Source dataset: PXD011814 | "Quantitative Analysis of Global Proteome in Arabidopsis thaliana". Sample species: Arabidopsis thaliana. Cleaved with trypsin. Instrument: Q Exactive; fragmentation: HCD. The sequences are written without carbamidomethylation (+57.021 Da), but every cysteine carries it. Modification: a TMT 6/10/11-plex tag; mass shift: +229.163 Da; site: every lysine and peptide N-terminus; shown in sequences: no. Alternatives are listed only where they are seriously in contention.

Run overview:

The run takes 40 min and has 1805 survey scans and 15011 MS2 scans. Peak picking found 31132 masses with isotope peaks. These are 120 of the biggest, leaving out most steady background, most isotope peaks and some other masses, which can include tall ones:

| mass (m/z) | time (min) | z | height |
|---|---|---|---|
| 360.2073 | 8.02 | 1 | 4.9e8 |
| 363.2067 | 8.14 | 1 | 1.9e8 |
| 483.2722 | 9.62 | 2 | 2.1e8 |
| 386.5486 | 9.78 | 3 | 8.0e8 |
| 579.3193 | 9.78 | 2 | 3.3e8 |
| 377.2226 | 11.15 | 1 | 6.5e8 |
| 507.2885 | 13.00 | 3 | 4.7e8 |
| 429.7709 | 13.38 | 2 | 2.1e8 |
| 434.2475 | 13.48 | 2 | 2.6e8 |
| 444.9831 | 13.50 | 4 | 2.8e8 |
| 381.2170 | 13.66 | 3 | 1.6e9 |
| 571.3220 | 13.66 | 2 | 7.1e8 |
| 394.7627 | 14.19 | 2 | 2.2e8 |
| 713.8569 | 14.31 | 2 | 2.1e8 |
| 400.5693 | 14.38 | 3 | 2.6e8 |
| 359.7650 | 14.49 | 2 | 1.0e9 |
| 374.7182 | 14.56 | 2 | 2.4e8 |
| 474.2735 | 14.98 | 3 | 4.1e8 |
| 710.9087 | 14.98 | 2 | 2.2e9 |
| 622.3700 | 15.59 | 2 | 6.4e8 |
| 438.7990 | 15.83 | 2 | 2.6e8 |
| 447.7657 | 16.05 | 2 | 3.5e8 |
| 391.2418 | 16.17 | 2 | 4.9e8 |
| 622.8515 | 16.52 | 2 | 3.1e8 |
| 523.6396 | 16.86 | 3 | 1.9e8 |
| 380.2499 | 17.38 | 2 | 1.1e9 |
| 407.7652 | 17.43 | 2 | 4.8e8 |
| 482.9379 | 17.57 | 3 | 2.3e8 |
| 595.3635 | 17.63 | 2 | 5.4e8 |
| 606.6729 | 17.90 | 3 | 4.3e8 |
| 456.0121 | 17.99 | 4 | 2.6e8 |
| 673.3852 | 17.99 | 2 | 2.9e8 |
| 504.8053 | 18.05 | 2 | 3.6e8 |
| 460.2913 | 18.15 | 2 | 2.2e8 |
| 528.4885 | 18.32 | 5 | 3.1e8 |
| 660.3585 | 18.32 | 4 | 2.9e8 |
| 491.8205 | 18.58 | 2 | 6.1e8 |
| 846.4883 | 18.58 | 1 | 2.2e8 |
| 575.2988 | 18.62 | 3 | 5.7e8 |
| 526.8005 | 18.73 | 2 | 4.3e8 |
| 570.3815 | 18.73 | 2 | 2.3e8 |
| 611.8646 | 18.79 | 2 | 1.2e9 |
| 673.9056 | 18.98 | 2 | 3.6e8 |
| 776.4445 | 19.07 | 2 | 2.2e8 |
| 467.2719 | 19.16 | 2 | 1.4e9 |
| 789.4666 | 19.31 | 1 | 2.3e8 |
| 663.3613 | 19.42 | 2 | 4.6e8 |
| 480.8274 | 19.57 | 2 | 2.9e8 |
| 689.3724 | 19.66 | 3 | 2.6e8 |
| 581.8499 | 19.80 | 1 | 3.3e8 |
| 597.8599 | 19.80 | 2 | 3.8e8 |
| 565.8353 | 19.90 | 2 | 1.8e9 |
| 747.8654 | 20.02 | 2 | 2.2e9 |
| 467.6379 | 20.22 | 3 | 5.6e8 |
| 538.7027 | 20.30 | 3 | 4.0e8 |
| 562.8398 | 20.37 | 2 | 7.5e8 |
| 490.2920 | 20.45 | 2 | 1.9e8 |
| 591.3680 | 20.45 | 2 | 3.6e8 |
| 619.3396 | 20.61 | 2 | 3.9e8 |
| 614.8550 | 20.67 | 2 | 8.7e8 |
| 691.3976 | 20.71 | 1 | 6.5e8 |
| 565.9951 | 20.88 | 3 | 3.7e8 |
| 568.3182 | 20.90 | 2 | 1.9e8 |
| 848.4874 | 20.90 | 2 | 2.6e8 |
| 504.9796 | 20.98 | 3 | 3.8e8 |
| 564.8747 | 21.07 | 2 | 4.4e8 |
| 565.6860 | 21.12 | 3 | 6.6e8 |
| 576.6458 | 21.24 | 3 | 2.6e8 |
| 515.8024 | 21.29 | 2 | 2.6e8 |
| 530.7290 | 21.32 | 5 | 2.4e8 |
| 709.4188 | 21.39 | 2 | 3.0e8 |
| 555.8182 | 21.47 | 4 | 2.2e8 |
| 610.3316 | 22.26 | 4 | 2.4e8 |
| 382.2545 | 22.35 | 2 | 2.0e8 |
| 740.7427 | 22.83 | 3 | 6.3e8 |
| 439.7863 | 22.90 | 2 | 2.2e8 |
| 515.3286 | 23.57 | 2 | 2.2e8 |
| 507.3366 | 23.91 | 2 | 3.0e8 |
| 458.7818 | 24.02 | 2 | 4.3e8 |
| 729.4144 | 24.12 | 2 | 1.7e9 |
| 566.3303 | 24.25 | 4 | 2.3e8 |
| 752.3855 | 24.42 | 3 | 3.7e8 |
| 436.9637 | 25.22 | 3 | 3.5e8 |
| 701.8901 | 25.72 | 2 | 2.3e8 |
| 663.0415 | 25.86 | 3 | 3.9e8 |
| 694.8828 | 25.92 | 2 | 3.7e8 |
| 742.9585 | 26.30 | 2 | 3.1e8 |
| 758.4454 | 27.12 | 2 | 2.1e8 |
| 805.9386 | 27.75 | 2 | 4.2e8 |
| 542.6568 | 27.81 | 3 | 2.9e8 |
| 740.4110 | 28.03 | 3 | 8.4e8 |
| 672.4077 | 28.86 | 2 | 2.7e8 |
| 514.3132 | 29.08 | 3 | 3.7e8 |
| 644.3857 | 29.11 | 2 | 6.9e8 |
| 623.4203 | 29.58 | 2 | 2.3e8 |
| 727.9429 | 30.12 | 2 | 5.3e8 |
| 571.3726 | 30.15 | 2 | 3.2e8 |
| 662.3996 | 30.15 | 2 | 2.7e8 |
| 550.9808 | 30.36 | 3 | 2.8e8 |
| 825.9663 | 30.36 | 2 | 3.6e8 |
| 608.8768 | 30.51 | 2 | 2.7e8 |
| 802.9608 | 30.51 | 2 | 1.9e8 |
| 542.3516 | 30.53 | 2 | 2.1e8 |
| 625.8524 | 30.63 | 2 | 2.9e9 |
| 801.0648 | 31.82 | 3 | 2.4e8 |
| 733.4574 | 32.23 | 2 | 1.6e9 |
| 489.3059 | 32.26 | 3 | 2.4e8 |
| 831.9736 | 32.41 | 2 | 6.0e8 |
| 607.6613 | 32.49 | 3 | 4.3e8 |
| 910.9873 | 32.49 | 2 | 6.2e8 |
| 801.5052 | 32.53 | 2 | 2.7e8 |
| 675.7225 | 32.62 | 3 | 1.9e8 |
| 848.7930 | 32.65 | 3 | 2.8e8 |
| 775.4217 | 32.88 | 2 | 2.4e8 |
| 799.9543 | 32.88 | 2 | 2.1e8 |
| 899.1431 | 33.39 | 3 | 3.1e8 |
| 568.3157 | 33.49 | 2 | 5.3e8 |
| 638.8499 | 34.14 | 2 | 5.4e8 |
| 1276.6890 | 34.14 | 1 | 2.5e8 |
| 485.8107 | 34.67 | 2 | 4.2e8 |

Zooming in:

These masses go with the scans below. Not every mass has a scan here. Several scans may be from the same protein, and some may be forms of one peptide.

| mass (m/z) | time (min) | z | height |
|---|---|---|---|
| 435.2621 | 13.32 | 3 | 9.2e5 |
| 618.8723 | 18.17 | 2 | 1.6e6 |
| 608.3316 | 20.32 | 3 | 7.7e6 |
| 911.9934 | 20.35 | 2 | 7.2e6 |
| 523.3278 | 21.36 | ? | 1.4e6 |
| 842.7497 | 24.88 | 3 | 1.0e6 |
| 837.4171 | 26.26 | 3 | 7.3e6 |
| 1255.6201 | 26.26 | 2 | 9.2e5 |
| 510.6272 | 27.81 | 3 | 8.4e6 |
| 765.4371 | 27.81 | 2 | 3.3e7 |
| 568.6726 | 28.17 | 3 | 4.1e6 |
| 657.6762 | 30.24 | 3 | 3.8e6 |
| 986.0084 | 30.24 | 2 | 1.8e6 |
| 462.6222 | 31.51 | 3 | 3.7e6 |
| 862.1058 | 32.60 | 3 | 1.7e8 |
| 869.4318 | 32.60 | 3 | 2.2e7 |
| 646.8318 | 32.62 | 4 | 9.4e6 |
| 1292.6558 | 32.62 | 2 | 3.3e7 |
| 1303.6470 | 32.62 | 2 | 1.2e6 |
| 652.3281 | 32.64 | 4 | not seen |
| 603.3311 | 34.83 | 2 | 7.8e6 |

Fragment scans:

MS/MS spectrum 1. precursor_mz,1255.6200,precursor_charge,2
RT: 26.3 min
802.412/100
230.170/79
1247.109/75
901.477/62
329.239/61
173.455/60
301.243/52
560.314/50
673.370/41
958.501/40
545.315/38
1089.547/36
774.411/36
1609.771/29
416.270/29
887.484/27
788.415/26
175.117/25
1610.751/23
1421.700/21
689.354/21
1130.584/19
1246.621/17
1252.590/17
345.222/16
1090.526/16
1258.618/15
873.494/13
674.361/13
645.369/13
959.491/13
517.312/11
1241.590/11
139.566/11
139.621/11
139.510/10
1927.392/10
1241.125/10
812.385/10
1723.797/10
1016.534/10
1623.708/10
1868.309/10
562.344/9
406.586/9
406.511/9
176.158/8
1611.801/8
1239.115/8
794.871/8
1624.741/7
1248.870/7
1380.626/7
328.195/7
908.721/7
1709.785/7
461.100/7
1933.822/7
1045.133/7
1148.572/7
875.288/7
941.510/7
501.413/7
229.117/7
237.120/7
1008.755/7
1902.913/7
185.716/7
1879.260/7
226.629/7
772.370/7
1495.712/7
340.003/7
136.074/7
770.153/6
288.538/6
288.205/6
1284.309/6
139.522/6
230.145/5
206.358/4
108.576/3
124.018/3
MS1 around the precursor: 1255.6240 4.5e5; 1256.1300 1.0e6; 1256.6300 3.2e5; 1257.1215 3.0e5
What each peak is: 136.074 Imm-Y, 175.117 y1, 229.117 internal EV, 230.170 tag ion, 288.205 y2, 301.243 a1, 328.195 y3-NH3, 329.239 b1, 345.222 y3, 416.270 b2, 517.312 a3, 545.315 b3, 560.314 y5, 673.370 b4, 689.354 y6, 788.415 y7, 802.412 b5, 887.484 y8, 901.477 b6, 958.501 b7, 1016.534 y9, 1089.547 b8, 1130.584 y10, 1241.590 y11-NH3, 1246.621 prec-H2O++, 1247.109 prec-NH3++, 1252.590 b9, 1258.618 y11, 1421.700 y12, 1609.771 y14
Sequence: VSEQEVGMYQNEVVESQGIR, high

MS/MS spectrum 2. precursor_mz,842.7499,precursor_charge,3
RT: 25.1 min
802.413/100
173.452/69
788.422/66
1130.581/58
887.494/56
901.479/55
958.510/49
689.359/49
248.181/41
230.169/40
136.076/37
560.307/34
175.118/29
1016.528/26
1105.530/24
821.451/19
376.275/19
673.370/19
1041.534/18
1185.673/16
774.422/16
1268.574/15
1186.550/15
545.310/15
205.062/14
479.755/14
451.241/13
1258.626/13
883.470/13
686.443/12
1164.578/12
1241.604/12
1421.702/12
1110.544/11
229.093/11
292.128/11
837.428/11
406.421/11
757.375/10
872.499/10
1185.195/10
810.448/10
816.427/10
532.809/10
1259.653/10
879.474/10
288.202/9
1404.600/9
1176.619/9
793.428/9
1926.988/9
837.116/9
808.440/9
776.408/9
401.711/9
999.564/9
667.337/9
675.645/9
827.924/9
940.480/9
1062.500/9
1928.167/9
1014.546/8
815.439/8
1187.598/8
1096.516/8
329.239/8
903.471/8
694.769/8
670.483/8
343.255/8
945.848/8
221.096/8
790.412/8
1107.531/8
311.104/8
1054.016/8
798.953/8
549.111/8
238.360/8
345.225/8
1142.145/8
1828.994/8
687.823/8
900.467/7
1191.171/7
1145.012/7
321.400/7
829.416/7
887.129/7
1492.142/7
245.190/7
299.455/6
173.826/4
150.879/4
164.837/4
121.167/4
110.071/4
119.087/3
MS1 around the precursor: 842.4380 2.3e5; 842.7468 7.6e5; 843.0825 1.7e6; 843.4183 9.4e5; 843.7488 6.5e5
Compared with scan 1, this peptide measures about 16.00 Da heavier. Recurring here: scan 1's y5, y6, y7, y8, y9, y10, y11 and y12. Shifted by that mass: that scan's b8 to 1105.530.
What each peak is: 136.076 Imm-Y, 175.118 y1, 205.062 internal GM[+15.9949], 230.169 tag ion, 288.202 y2, 292.128 internal YQ, 311.104 internal M[+15.9949]Y, 329.239 b1, 345.225 y3, 545.310 b3, 560.307 y5, 673.370 b4, 689.359 y6, 774.422 a5, 788.422 y7, 802.413 b5, 883.470 b6-H2O, 887.494 y8, 901.479 b6, 940.480 b7-H2O, 958.510 b7, 1016.528 y9, 1041.534 b8-CH4SO, 1105.530 b8, 1130.581 y10, 1241.604 y11-NH3, 1258.626 y11, 1421.702 y12
Sequence: VSEQEVGM[+15.9949]YQNEVVESQGIR, high

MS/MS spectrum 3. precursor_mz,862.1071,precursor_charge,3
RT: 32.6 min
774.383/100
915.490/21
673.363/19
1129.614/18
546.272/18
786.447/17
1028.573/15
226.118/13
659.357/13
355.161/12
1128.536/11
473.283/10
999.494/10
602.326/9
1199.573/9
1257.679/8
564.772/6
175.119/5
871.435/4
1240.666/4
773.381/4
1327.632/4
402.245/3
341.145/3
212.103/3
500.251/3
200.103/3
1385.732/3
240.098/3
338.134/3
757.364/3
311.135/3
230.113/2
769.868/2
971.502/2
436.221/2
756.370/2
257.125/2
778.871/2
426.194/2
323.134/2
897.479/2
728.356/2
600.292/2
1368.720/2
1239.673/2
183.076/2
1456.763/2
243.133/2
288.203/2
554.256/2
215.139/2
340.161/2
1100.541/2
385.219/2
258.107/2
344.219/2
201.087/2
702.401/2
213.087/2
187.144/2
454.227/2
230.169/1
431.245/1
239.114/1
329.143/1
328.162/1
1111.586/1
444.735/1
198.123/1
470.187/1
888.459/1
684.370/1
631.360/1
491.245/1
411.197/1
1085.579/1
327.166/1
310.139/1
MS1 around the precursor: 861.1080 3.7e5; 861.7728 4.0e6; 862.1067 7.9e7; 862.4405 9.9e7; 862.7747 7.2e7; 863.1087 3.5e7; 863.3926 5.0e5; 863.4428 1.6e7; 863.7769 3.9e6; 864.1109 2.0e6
What each peak is: 175.119 y1, 183.076 internal EA-H2O, 187.144 internal TL-CO, 198.123 internal PQ-CO, 200.103 internal AQ, 201.087 internal EA, 212.103 internal QT-H2O, 213.087 internal DP, 215.139 internal TL, 226.118 internal PQ, 230.113 internal QT, 230.169 tag ion, 240.098 internal QE-H2O, 243.133 internal LE, 257.125 internal QQ, 258.107 internal QE, 288.203 y2, 311.135 internal QEA-H2O, 328.162 internal AQQ, 329.143 internal QEA, 341.145 internal DPQ, 355.161 internal PQE, 385.219 y3-NH3, 402.245 y3, 431.245 b2, 454.227 internal IDPQ, 470.187 internal DPQE, 473.283 y4, 546.272 b3, 554.256 internal PQEAQ, 602.326 y5, 631.360 a4, 659.357 b4, 673.363 y6, 684.370 y12-H2O++, 756.370 b5-H2O, 757.364 b5-NH3, 774.383 b5, 786.447 y7, 871.435 b6, 897.479 y8-H2O, 915.490 y8, 971.502 a7, 999.494 b7, 1028.573 y9, 1100.541 a8, 1128.536 b8, 1129.614 y10, 1199.573 b9, 1239.673 y11-H2O, 1257.679 y11, 1327.632 b10, 1368.720 y12-NH3, 1385.732 y12, 1456.763 y13
Sequence: NSDIDPQEAQQTLEIAEANLR, high

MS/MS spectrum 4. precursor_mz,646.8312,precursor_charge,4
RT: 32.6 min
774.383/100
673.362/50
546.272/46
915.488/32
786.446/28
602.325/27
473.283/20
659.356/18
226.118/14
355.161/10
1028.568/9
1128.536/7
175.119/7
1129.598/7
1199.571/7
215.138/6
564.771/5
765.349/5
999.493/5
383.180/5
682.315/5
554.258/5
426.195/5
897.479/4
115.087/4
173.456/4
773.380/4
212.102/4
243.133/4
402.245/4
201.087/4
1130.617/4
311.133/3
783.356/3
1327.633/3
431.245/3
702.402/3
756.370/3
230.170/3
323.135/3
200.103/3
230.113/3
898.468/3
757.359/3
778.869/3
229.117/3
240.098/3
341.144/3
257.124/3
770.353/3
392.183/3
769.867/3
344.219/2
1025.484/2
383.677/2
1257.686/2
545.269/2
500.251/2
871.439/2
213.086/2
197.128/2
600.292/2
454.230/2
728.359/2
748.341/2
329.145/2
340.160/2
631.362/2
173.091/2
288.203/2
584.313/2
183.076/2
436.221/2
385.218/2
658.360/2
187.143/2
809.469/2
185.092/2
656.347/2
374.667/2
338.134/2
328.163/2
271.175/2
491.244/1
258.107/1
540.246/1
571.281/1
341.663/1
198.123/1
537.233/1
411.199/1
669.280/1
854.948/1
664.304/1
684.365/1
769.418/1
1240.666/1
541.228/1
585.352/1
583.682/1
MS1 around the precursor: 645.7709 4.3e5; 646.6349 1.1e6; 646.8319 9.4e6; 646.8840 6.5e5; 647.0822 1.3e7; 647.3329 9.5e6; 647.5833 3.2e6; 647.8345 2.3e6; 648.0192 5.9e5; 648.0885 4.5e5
The same neutral mass as scan 3, at another charge and at about the same time. Shared peaks include that scan's y3, y4, y5, y6, y7, y8, y9 and y11.
What each peak is: 173.091 internal EA-CO, 175.119 y1, 183.076 internal EA-H2O, 185.092 internal DP-CO, 187.143 internal TL-CO, 197.128 internal TL-H2O, 198.123 internal PQ-CO, 200.103 internal AQ, 201.087 internal EA, 212.102 internal QT-H2O, 213.086 internal DP, 215.138 internal TL, 226.118 internal PQ, 229.117 internal DI, 230.113 internal QT, 230.170 tag ion, 240.098 internal QE-H2O, 243.133 internal LE, 257.124 internal QQ, 258.107 internal QE, 271.175 y2-NH3, 288.203 y2, 311.133 internal QEA-H2O, 328.163 internal AQQ, 329.145 internal QEA, 341.144 internal DPQ, 355.161 internal PQE, 385.218 y3-NH3, 402.245 y3, 426.195 internal PQEA, 431.245 b2, 454.230 internal IDPQ, 473.283 y4, 546.272 b3, 554.258 internal PQEAQ, 584.313 y5-H2O, 602.325 y5, 631.362 a4, 659.356 b4, 673.362 y6, 682.315 internal PQEAQQ, 684.365 y12-H2O++, 756.370 b5-H2O, 757.359 b5-NH3, 769.418 y7-NH3, 774.383 b5, 786.446 y7, 871.439 b6, 897.479 y8-H2O, 898.468 y8-NH3, 915.488 y8, 999.493 b7, 1028.568 y9, 1128.536 b8, 1199.571 b9, 1257.686 y11, 1327.633 b10
Sequence: NSDIDPQEAQQTLEIAEANLR, high

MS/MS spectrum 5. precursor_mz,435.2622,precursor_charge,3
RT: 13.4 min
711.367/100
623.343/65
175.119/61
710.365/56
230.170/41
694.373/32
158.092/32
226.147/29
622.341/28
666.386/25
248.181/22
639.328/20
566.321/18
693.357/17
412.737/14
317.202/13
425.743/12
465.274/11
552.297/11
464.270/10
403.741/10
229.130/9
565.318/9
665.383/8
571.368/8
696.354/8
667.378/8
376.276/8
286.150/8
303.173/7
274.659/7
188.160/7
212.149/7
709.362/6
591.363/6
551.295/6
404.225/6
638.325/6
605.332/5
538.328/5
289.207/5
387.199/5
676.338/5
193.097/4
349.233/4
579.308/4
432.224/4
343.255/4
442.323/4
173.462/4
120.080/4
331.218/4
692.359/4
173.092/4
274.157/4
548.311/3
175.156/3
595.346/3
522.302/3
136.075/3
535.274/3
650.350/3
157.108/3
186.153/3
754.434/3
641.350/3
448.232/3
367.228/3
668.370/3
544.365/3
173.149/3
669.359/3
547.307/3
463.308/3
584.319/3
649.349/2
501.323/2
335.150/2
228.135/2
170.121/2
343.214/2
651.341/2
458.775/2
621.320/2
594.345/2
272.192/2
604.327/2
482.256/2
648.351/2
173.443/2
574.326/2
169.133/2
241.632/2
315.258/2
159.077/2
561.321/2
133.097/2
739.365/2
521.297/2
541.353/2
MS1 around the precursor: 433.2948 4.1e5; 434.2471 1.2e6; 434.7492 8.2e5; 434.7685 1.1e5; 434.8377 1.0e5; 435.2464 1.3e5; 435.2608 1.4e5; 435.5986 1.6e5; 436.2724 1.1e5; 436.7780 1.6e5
What each peak is: -
Sequence: no reliable match

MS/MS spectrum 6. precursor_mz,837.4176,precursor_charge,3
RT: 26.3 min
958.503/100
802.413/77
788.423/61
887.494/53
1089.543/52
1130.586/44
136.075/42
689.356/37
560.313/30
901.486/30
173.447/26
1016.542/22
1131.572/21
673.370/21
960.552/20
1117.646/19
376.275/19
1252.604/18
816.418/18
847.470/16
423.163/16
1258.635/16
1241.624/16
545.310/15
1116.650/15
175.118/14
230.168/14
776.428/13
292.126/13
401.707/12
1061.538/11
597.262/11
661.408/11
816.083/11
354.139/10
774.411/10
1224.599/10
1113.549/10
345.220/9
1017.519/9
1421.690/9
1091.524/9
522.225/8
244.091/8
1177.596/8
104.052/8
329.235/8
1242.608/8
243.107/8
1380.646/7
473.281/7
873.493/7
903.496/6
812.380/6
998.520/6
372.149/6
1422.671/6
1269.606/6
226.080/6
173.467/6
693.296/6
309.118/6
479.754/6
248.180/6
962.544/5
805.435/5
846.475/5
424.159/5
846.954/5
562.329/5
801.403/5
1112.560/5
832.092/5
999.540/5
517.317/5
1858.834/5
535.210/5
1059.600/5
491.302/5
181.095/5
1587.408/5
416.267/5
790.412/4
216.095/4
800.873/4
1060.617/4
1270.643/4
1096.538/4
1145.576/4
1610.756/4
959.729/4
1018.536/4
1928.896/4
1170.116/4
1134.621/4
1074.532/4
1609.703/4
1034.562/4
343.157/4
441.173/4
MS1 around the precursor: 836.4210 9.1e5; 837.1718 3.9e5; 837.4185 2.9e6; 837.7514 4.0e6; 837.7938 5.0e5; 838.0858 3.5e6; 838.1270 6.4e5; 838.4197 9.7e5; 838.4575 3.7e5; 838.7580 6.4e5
The same neutral mass as scan 1, at another charge and at about the same time. The peaks in common include that scan's y5, y6, y7, y8, y9, y10, y11 and y12.
What each peak is: 104.052 Imm-M, 136.075 Imm-Y, 175.118 y1, 216.095 internal SQ, 226.080 internal NE-H2O, 230.168 tag ion, 243.107 internal QN, 244.091 internal NE, 292.126 internal YQ, 329.235 b1, 343.157 internal NEV, 345.220 y3, 354.139 internal QNE-H2O, 372.149 internal QNE, 416.267 b2, 473.281 y4, 517.317 a3, 535.210 internal YQNE, 545.310 b3, 560.313 y5, 673.370 b4, 689.356 y6, 774.411 a5, 788.423 y7, 802.413 b5, 887.494 y8, 901.486 b6, 958.503 b7, 998.520 y9-H2O, 1016.542 y9, 1089.543 b8, 1091.524 y19++, 1112.560 y10-H2O, 1113.549 y10-NH3, 1130.586 y10, 1241.624 y11-NH3, 1252.604 b9, 1258.635 y11, 1380.646 b10, 1421.690 y12
Sequence: VSEQEVGMYQNEVVESQGIR, high

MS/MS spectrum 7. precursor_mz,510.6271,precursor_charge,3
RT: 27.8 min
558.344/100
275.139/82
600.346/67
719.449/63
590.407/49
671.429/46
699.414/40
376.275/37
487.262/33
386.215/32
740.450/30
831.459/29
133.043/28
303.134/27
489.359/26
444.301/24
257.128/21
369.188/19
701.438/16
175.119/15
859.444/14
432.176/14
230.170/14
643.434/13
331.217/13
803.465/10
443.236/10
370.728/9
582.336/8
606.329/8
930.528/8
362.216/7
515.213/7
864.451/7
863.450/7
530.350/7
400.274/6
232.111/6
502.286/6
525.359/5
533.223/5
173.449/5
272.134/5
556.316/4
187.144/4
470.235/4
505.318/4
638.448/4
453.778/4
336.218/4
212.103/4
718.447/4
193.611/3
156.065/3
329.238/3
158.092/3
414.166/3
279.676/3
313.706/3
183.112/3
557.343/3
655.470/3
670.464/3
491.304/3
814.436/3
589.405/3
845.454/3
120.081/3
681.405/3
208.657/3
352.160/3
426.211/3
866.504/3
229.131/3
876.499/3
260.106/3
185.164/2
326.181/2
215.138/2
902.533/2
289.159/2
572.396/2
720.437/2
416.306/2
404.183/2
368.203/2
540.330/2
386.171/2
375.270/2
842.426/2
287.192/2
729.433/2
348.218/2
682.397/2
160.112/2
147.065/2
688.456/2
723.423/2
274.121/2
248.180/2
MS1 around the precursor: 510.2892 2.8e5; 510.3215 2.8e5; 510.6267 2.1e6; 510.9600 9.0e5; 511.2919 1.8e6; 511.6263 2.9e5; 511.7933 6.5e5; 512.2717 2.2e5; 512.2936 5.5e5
What each peak is: 133.043 Imm-C(cam), 158.092 y1-NH3, 175.119 y1, 187.144 internal LT-CO, 193.611 y3++, 212.103 internal PN, 215.138 internal LT, 230.170 tag ion, 232.111 internal CV-CO, 260.106 internal CV, 272.134 y2-NH3, 274.121 internal LC, 289.159 y2, 331.217 b1, 368.203 y3-H2O, 369.188 y3-NH3, 386.215 y3, 416.306 a2, 444.301 b2, 470.235 y4-NH3, 487.262 y4, 530.350 a3, 540.330 b3-H2O, 558.344 b3, 582.336 y5-H2O, 600.346 y5, 643.434 a4, 671.429 b4, 681.405 y6-H2O, 699.414 y6, 803.465 a5, 814.436 b5-NH3, 831.459 b5, 842.426 y7-NH3, 859.444 y7, 902.533 a6, 930.528 b6
Sequence: TLNLCVLTPNR, high

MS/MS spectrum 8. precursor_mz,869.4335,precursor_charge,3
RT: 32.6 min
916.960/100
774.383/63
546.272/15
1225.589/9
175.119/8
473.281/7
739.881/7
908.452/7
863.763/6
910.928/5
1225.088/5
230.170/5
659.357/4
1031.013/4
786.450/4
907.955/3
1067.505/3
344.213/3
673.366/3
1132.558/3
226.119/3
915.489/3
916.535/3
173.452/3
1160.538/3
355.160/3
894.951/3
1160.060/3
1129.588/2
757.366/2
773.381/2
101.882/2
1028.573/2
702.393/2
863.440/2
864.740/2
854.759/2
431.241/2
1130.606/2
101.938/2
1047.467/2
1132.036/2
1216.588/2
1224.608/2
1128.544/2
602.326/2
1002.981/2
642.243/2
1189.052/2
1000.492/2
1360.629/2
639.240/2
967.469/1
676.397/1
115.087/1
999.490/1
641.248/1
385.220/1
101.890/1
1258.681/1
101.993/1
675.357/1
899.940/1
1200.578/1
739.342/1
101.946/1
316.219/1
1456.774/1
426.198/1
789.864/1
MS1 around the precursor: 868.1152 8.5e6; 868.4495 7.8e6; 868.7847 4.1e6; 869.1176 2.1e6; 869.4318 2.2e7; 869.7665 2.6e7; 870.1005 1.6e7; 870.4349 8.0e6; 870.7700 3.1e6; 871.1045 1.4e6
Relative to scan 3, the neutral mass is about 21.98 Da heavier. The peaks in common include that scan's y1, y4, y5, y6, y7, y8, y9 and y13.
What each peak is: 175.119 y1, 226.119 internal PQ, 230.170 tag ion, 316.219 a1, 344.213 b1, 385.220 y3-NH3, 431.241 b2, 473.281 y4, 546.272 b3, 602.326 y5, 659.357 b4, 673.366 y6, 774.383 b5, 786.450 y7, 863.763 prec-NH3+++, 907.955 y16-H2O++, 908.452 y16-NH3++, 915.489 y8, 916.960 y16++, 999.490 b7, 1000.492 b7 M+1, 1028.573 y9, 1031.013 y18++, 1132.036 y20++, 1456.774 y13
Sequence: NSDIDPQEAQQTLEIAEANLR, carrying a sodium ion in place of a proton (+21.982 Da) at an undetermined site, fairly high

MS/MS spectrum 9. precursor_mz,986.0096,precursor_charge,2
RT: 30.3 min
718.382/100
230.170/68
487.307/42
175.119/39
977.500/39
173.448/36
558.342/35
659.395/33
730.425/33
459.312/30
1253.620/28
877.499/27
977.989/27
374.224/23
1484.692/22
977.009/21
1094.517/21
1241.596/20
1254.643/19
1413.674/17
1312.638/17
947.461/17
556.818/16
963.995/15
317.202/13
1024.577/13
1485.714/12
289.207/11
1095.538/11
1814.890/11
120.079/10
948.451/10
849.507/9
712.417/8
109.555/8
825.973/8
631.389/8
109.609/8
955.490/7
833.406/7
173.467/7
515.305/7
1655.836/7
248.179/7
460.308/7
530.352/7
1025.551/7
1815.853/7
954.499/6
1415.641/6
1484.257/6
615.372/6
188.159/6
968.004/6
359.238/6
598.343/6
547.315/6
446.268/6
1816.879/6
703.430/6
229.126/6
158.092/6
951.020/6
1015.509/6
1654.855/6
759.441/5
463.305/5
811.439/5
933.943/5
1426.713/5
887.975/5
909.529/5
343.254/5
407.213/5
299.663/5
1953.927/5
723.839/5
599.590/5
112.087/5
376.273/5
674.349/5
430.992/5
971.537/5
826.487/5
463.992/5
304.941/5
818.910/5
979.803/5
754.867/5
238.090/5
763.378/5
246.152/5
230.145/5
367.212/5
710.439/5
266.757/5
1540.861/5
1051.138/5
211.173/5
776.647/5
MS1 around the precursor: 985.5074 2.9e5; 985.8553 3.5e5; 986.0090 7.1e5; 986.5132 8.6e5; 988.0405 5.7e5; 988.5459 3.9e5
What each peak is: 112.087 Imm-R-NH3, 120.079 Imm-F, 158.092 y1-NH3, 175.119 y1, 229.126 y2-NH3, 230.170 tag ion, 246.152 y2, 289.207 a1, 317.202 b1, 359.238 y3, 374.224 b2, 446.268 y4, 459.312 a3, 487.307 b3, 530.352 a4, 547.315 y5, 558.342 b4, 659.395 b5, 712.417 b6-H2O, 718.382 y7, 730.425 b6, 818.910 y16-H2O++, 833.406 y8, 849.507 a7, 877.499 b7, 947.461 y9, 977.009 prec-H2O++, 977.500 prec-NH3++, 1024.577 b8, 1094.517 y10, 1241.596 y11, 1253.620 b10, 1312.638 y12, 1413.674 y13, 1484.692 y14
Sequence: SGLATAFFNDGNTSLAR, high

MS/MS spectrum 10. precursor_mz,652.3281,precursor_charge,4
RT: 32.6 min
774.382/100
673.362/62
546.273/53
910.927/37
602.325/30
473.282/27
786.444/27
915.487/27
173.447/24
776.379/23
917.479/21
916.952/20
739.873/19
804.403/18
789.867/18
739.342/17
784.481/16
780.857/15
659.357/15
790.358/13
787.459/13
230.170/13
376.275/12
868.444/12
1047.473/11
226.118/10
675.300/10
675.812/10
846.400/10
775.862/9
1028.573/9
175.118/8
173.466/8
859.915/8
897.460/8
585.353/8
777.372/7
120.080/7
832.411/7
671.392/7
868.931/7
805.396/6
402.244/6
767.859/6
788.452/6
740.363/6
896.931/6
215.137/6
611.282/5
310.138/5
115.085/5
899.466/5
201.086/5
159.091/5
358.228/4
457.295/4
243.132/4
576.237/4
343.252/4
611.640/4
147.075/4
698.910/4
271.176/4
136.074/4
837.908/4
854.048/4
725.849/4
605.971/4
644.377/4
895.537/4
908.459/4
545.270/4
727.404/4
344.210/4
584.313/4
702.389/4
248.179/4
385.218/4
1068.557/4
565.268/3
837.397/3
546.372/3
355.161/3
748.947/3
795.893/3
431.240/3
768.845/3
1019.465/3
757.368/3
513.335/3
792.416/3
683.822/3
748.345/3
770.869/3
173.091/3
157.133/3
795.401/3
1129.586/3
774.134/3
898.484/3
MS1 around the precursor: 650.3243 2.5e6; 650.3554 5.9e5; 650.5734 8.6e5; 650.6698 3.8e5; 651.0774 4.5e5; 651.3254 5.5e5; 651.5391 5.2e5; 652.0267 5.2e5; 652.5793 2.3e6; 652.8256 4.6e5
Same neutral mass as scan 8, at another charge and at about the same time. Shared peaks include scan 8's y1, y4, y5, y6, y7, y8, y9 and y16++.
What each peak is: 173.091 internal AE-CO, 175.118 y1, 201.086 internal AE, 215.137 internal TL, 226.118 internal PQ, 230.170 tag ion, 243.132 internal LE, 271.176 y2-NH3, 344.210 b1, 385.218 y3-NH3, 402.244 y3, 431.240 b2, 473.282 y4, 546.273 b3, 576.237 internal PQE[+21.9819]AQ, 584.313 y5-H2O, 602.325 y5, 659.357 b4, 673.362 y6, 774.382 b5, 786.444 y7, 795.401 y14-H2O++, 795.893 y14-NH3++, 804.403 y14++, 859.915 y15-NH3++, 868.444 y15++, 915.487 y8, 916.952 y16++, 1028.573 y9
Sequence: NSDIDPQEAQQTLEIAEANLR with a sodium ion in place of a proton (+21.982 Da); the site is not settled, fairly high

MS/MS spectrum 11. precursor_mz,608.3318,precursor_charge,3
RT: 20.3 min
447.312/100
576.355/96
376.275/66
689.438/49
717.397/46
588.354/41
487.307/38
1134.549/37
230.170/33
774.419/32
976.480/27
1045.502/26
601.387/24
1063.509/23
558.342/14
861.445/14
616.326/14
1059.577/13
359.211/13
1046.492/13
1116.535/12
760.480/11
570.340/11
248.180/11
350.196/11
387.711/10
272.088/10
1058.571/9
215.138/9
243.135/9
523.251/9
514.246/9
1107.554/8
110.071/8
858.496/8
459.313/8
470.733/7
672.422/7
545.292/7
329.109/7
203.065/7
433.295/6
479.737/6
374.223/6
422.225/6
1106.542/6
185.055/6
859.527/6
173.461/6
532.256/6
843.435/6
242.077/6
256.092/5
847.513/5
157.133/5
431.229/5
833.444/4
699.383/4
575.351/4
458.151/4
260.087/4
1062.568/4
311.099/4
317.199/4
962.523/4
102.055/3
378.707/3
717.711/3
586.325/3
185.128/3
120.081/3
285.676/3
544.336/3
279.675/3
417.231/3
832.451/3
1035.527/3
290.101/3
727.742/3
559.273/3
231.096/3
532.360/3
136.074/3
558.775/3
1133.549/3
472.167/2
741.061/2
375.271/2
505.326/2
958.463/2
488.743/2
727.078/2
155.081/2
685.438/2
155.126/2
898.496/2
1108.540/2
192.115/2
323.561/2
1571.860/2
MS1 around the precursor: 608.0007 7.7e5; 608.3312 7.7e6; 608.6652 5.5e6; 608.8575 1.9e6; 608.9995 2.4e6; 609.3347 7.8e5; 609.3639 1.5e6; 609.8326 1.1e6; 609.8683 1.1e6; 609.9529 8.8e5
What each peak is: 102.055 Imm-E, 157.133 internal AL-CO, 185.055 internal SD-H2O, 185.128 internal AL, 203.065 internal SD, 215.138 internal IT, 230.170 tag ion, 231.096 internal TE, 242.077 internal GSD-H2O, 243.135 internal LE, 260.087 internal GSD, 279.675 y3-H2O++, 317.199 b1, 374.223 b2, 376.275 y1, 447.312 y2, 459.313 a3, 487.307 b3, 558.342 y3-H2O, 570.340 b4-H2O, 576.355 y3, 588.354 b4, 689.438 y4, 699.383 b5-H2O, 717.397 b5, 760.480 y5, 774.419 b6, 843.435 b7-H2O, 847.513 y6, 861.445 b7, 958.463 b8-H2O, 976.480 b8, 1045.502 b9-H2O, 1063.509 b9, 1116.535 b10-H2O, 1134.549 b10
Sequence: SGITEGSDSALEAK, high

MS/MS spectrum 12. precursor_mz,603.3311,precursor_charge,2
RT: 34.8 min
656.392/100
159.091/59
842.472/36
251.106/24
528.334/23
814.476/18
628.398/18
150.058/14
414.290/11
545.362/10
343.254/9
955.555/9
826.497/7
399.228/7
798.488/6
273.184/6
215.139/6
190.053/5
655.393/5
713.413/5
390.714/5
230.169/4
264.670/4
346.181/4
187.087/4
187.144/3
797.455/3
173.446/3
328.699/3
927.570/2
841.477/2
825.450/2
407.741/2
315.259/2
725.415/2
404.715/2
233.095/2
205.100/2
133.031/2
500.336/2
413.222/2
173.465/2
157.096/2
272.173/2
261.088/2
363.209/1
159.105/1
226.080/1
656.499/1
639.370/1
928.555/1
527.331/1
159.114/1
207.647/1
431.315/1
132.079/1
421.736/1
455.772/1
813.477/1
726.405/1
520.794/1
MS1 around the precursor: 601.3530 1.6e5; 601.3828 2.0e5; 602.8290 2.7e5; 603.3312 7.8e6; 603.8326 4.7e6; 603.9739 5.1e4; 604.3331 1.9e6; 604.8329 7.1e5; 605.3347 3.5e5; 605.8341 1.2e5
What each peak is: 150.058 y1, 159.091 Imm-W, 187.144 internal LT-CO, 215.139 internal LT, 230.169 tag ion, 233.095 y2-H2O, 251.106 y2, 315.259 a1, 343.254 b1, 346.181 y3-H2O, 414.290 b2, 500.336 a3, 528.334 b3, 628.398 a4, 639.370 b4-NH3, 656.392 b4, 814.476 a5, 825.450 b5-NH3, 842.472 b5, 955.555 b6
Sequence: LANQWLTM, high

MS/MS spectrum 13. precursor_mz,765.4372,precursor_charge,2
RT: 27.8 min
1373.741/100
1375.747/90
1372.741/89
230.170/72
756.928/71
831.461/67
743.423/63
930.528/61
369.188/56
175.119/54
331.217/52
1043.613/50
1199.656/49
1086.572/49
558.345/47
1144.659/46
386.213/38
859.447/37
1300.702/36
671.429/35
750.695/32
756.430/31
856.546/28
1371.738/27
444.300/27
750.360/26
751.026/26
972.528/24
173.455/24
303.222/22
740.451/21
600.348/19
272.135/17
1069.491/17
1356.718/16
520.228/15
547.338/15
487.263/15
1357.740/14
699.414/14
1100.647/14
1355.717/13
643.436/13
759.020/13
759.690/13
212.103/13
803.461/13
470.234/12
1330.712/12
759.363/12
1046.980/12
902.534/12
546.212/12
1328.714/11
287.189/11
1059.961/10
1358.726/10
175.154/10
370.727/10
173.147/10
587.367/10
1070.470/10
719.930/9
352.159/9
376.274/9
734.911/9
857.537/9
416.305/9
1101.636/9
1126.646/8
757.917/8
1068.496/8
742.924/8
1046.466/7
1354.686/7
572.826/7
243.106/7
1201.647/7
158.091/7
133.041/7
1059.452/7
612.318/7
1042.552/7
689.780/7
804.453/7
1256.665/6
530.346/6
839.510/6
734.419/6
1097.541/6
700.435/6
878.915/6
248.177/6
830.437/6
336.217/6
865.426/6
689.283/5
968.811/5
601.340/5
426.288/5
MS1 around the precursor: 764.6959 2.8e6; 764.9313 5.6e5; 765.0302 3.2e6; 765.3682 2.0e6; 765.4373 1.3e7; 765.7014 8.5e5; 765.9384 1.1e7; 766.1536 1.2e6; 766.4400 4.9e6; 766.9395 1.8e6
Same neutral mass as scan 7, in a different charge state and at about the same time. The peaks in common include scan 7's b5, b6, y1, y3, y4, y5, y6 and y7.
What each peak is: 133.041 Imm-C(cam), 158.091 y1-NH3, 175.119 y1, 212.103 internal PN, 230.170 tag ion, 272.135 y2-NH3, 303.222 a1, 331.217 b1, 369.188 y3-NH3, 386.213 y3, 416.305 a2, 426.288 b2-H2O, 444.300 b2, 470.234 y4-NH3, 487.263 y4, 530.346 a3, 558.345 b3, 600.348 y5, 643.436 a4, 671.429 b4, 699.414 y6, 756.430 prec-H2O++, 756.928 prec-NH3++, 803.461 a5, 831.461 b5, 859.447 y7, 902.534 a6, 930.528 b6, 972.528 y8, 1043.613 b7, 1086.572 y9, 1126.646 b8-H2O, 1144.659 b8, 1199.656 y10
Sequence: TLNLCVLTPNR, high

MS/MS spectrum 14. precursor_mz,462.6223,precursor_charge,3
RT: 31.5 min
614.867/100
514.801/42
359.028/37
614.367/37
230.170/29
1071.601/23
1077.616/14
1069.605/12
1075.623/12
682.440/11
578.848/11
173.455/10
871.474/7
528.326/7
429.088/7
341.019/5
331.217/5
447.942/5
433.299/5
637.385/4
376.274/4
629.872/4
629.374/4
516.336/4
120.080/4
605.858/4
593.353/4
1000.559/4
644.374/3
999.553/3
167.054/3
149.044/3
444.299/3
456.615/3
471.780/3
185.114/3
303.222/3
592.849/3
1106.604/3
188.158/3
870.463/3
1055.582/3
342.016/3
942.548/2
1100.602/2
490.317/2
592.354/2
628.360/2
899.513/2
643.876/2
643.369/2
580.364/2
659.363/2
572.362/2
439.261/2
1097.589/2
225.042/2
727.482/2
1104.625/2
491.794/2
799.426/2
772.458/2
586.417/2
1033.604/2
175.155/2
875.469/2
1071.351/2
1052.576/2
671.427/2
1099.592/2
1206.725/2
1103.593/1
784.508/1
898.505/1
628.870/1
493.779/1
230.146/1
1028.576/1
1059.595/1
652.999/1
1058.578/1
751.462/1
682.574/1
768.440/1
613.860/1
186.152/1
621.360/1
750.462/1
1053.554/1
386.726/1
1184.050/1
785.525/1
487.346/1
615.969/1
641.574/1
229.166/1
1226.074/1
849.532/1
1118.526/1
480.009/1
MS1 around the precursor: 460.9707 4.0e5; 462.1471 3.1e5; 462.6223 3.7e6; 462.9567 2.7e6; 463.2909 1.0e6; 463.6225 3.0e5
What each peak is: -
Sequence: none found

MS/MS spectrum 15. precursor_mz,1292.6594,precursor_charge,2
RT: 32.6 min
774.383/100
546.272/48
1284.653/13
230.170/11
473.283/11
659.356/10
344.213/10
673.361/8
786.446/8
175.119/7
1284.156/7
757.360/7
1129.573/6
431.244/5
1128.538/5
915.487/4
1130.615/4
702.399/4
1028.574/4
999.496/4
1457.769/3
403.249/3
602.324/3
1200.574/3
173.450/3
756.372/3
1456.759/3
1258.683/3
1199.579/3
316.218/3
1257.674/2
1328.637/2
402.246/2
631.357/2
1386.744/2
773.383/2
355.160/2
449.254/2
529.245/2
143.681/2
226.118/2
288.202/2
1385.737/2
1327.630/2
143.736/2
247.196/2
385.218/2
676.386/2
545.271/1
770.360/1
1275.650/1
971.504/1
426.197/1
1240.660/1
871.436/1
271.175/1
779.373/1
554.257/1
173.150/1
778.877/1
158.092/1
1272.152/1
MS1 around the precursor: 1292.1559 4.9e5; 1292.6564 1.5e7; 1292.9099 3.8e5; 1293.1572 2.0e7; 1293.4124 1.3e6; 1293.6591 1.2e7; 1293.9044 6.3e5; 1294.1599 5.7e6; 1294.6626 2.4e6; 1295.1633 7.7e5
The same neutral mass as scan 3, at another charge and at about the same time. Shared peaks include scan 3's y4, y5, y6, y7, y8, y9, y11 and y12.
What each peak is: 158.092 y1-NH3, 175.119 y1, 226.118 internal PQ, 230.170 tag ion, 271.175 y2-NH3, 288.202 y2, 316.218 a1, 344.213 b1, 355.160 internal PQE, 385.218 y3-NH3, 402.246 y3, 403.249 a2, 426.197 internal PQEA, 431.244 b2, 473.283 y4, 529.245 b3-NH3, 546.272 b3, 554.257 internal PQEAQ, 602.324 y5, 631.357 a4, 659.356 b4, 673.361 y6, 756.372 b5-H2O, 757.360 b5-NH3, 774.383 b5, 786.446 y7, 871.436 b6, 915.487 y8, 971.504 a7, 999.496 b7, 1028.574 y9, 1128.538 b8, 1199.579 b9, 1200.574 b9 M+1, 1240.660 y11-NH3, 1257.674 y11, 1258.683 y11 M+1, 1327.630 b10, 1328.637 b10 M+1, 1385.737 y12, 1386.744 y12 M+1
Sequence: NSDIDPQEAQQTLEIAEANLR, high

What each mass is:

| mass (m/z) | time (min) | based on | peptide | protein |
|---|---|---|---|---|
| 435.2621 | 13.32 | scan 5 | unknown | - |
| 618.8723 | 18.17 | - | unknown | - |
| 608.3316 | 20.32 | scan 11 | SGITEGSDSALEAK | indole-3-glycerol-phosphate synthase (A0A7G2FGM4) |
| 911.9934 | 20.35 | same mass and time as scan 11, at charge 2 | SGITEGSDSALEAK | indole-3-glycerol-phosphate synthase (A0A7G2FGM4) |
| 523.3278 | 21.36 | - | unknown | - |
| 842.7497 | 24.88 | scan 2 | VSEQEVGM[+15.9949]YQNEVVESQGIR | indole-3-glycerol-phosphate synthase (A0A7G2FGM4) |
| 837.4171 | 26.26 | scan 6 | VSEQEVGMYQNEVVESQGIR | indole-3-glycerol-phosphate synthase (A0A7G2FGM4) |
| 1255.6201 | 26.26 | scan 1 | VSEQEVGMYQNEVVESQGIR | indole-3-glycerol-phosphate synthase (A0A7G2FGM4) |
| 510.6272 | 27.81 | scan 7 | TLNLCVLTPNR | atpE |
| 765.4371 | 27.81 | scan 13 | TLNLCVLTPNR | atpE |
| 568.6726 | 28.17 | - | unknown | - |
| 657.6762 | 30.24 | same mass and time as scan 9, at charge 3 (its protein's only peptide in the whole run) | SGLATAFFNDGNTSLAR | RH37 (rests on one peptide) |
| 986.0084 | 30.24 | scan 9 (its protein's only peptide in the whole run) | SGLATAFFNDGNTSLAR | RH37 (rests on one peptide) |
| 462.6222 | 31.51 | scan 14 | unknown | - |
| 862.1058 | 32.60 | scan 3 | NSDIDPQEAQQTLEIAEANLR | atpE |
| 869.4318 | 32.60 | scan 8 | NSDIDPQEAQQTLEIAEANLR with a sodium ion in place of a proton (+21.982 Da) (unlocalised) | atpE |
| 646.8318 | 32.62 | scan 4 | NSDIDPQEAQQTLEIAEANLR | atpE |
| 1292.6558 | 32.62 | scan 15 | NSDIDPQEAQQTLEIAEANLR | atpE |
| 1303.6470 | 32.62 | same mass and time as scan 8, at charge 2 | NSDIDPQEAQQTLEIAEANLR + a sodium ion in place of a proton (+21.982 Da) (site open) | atpE |
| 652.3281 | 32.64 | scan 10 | NSDIDPQEAQQTLEIAEANLR, carrying a sodium ion in place of a proton (+21.982 Da) at an undetermined site | atpE |
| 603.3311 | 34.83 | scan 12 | LANQWLTM | atpE |

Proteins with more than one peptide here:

- Scans 1, 2, 6 and 11: 2 peptides of indole-3-glycerol-phosphate synthase (AT9943_LOCUS21613, A0A7G2FGM4). These scans cover residues 148-181 of its 482 residues.
- Scans 3, 4, 7, 8, 10, 12, 13 and 15: 3 peptides of ATP synthase epsilon chain, chloroplastic (atpE, P09468). These scans cover residues 2-12, 53-60 and 84-104 of its 132 residues.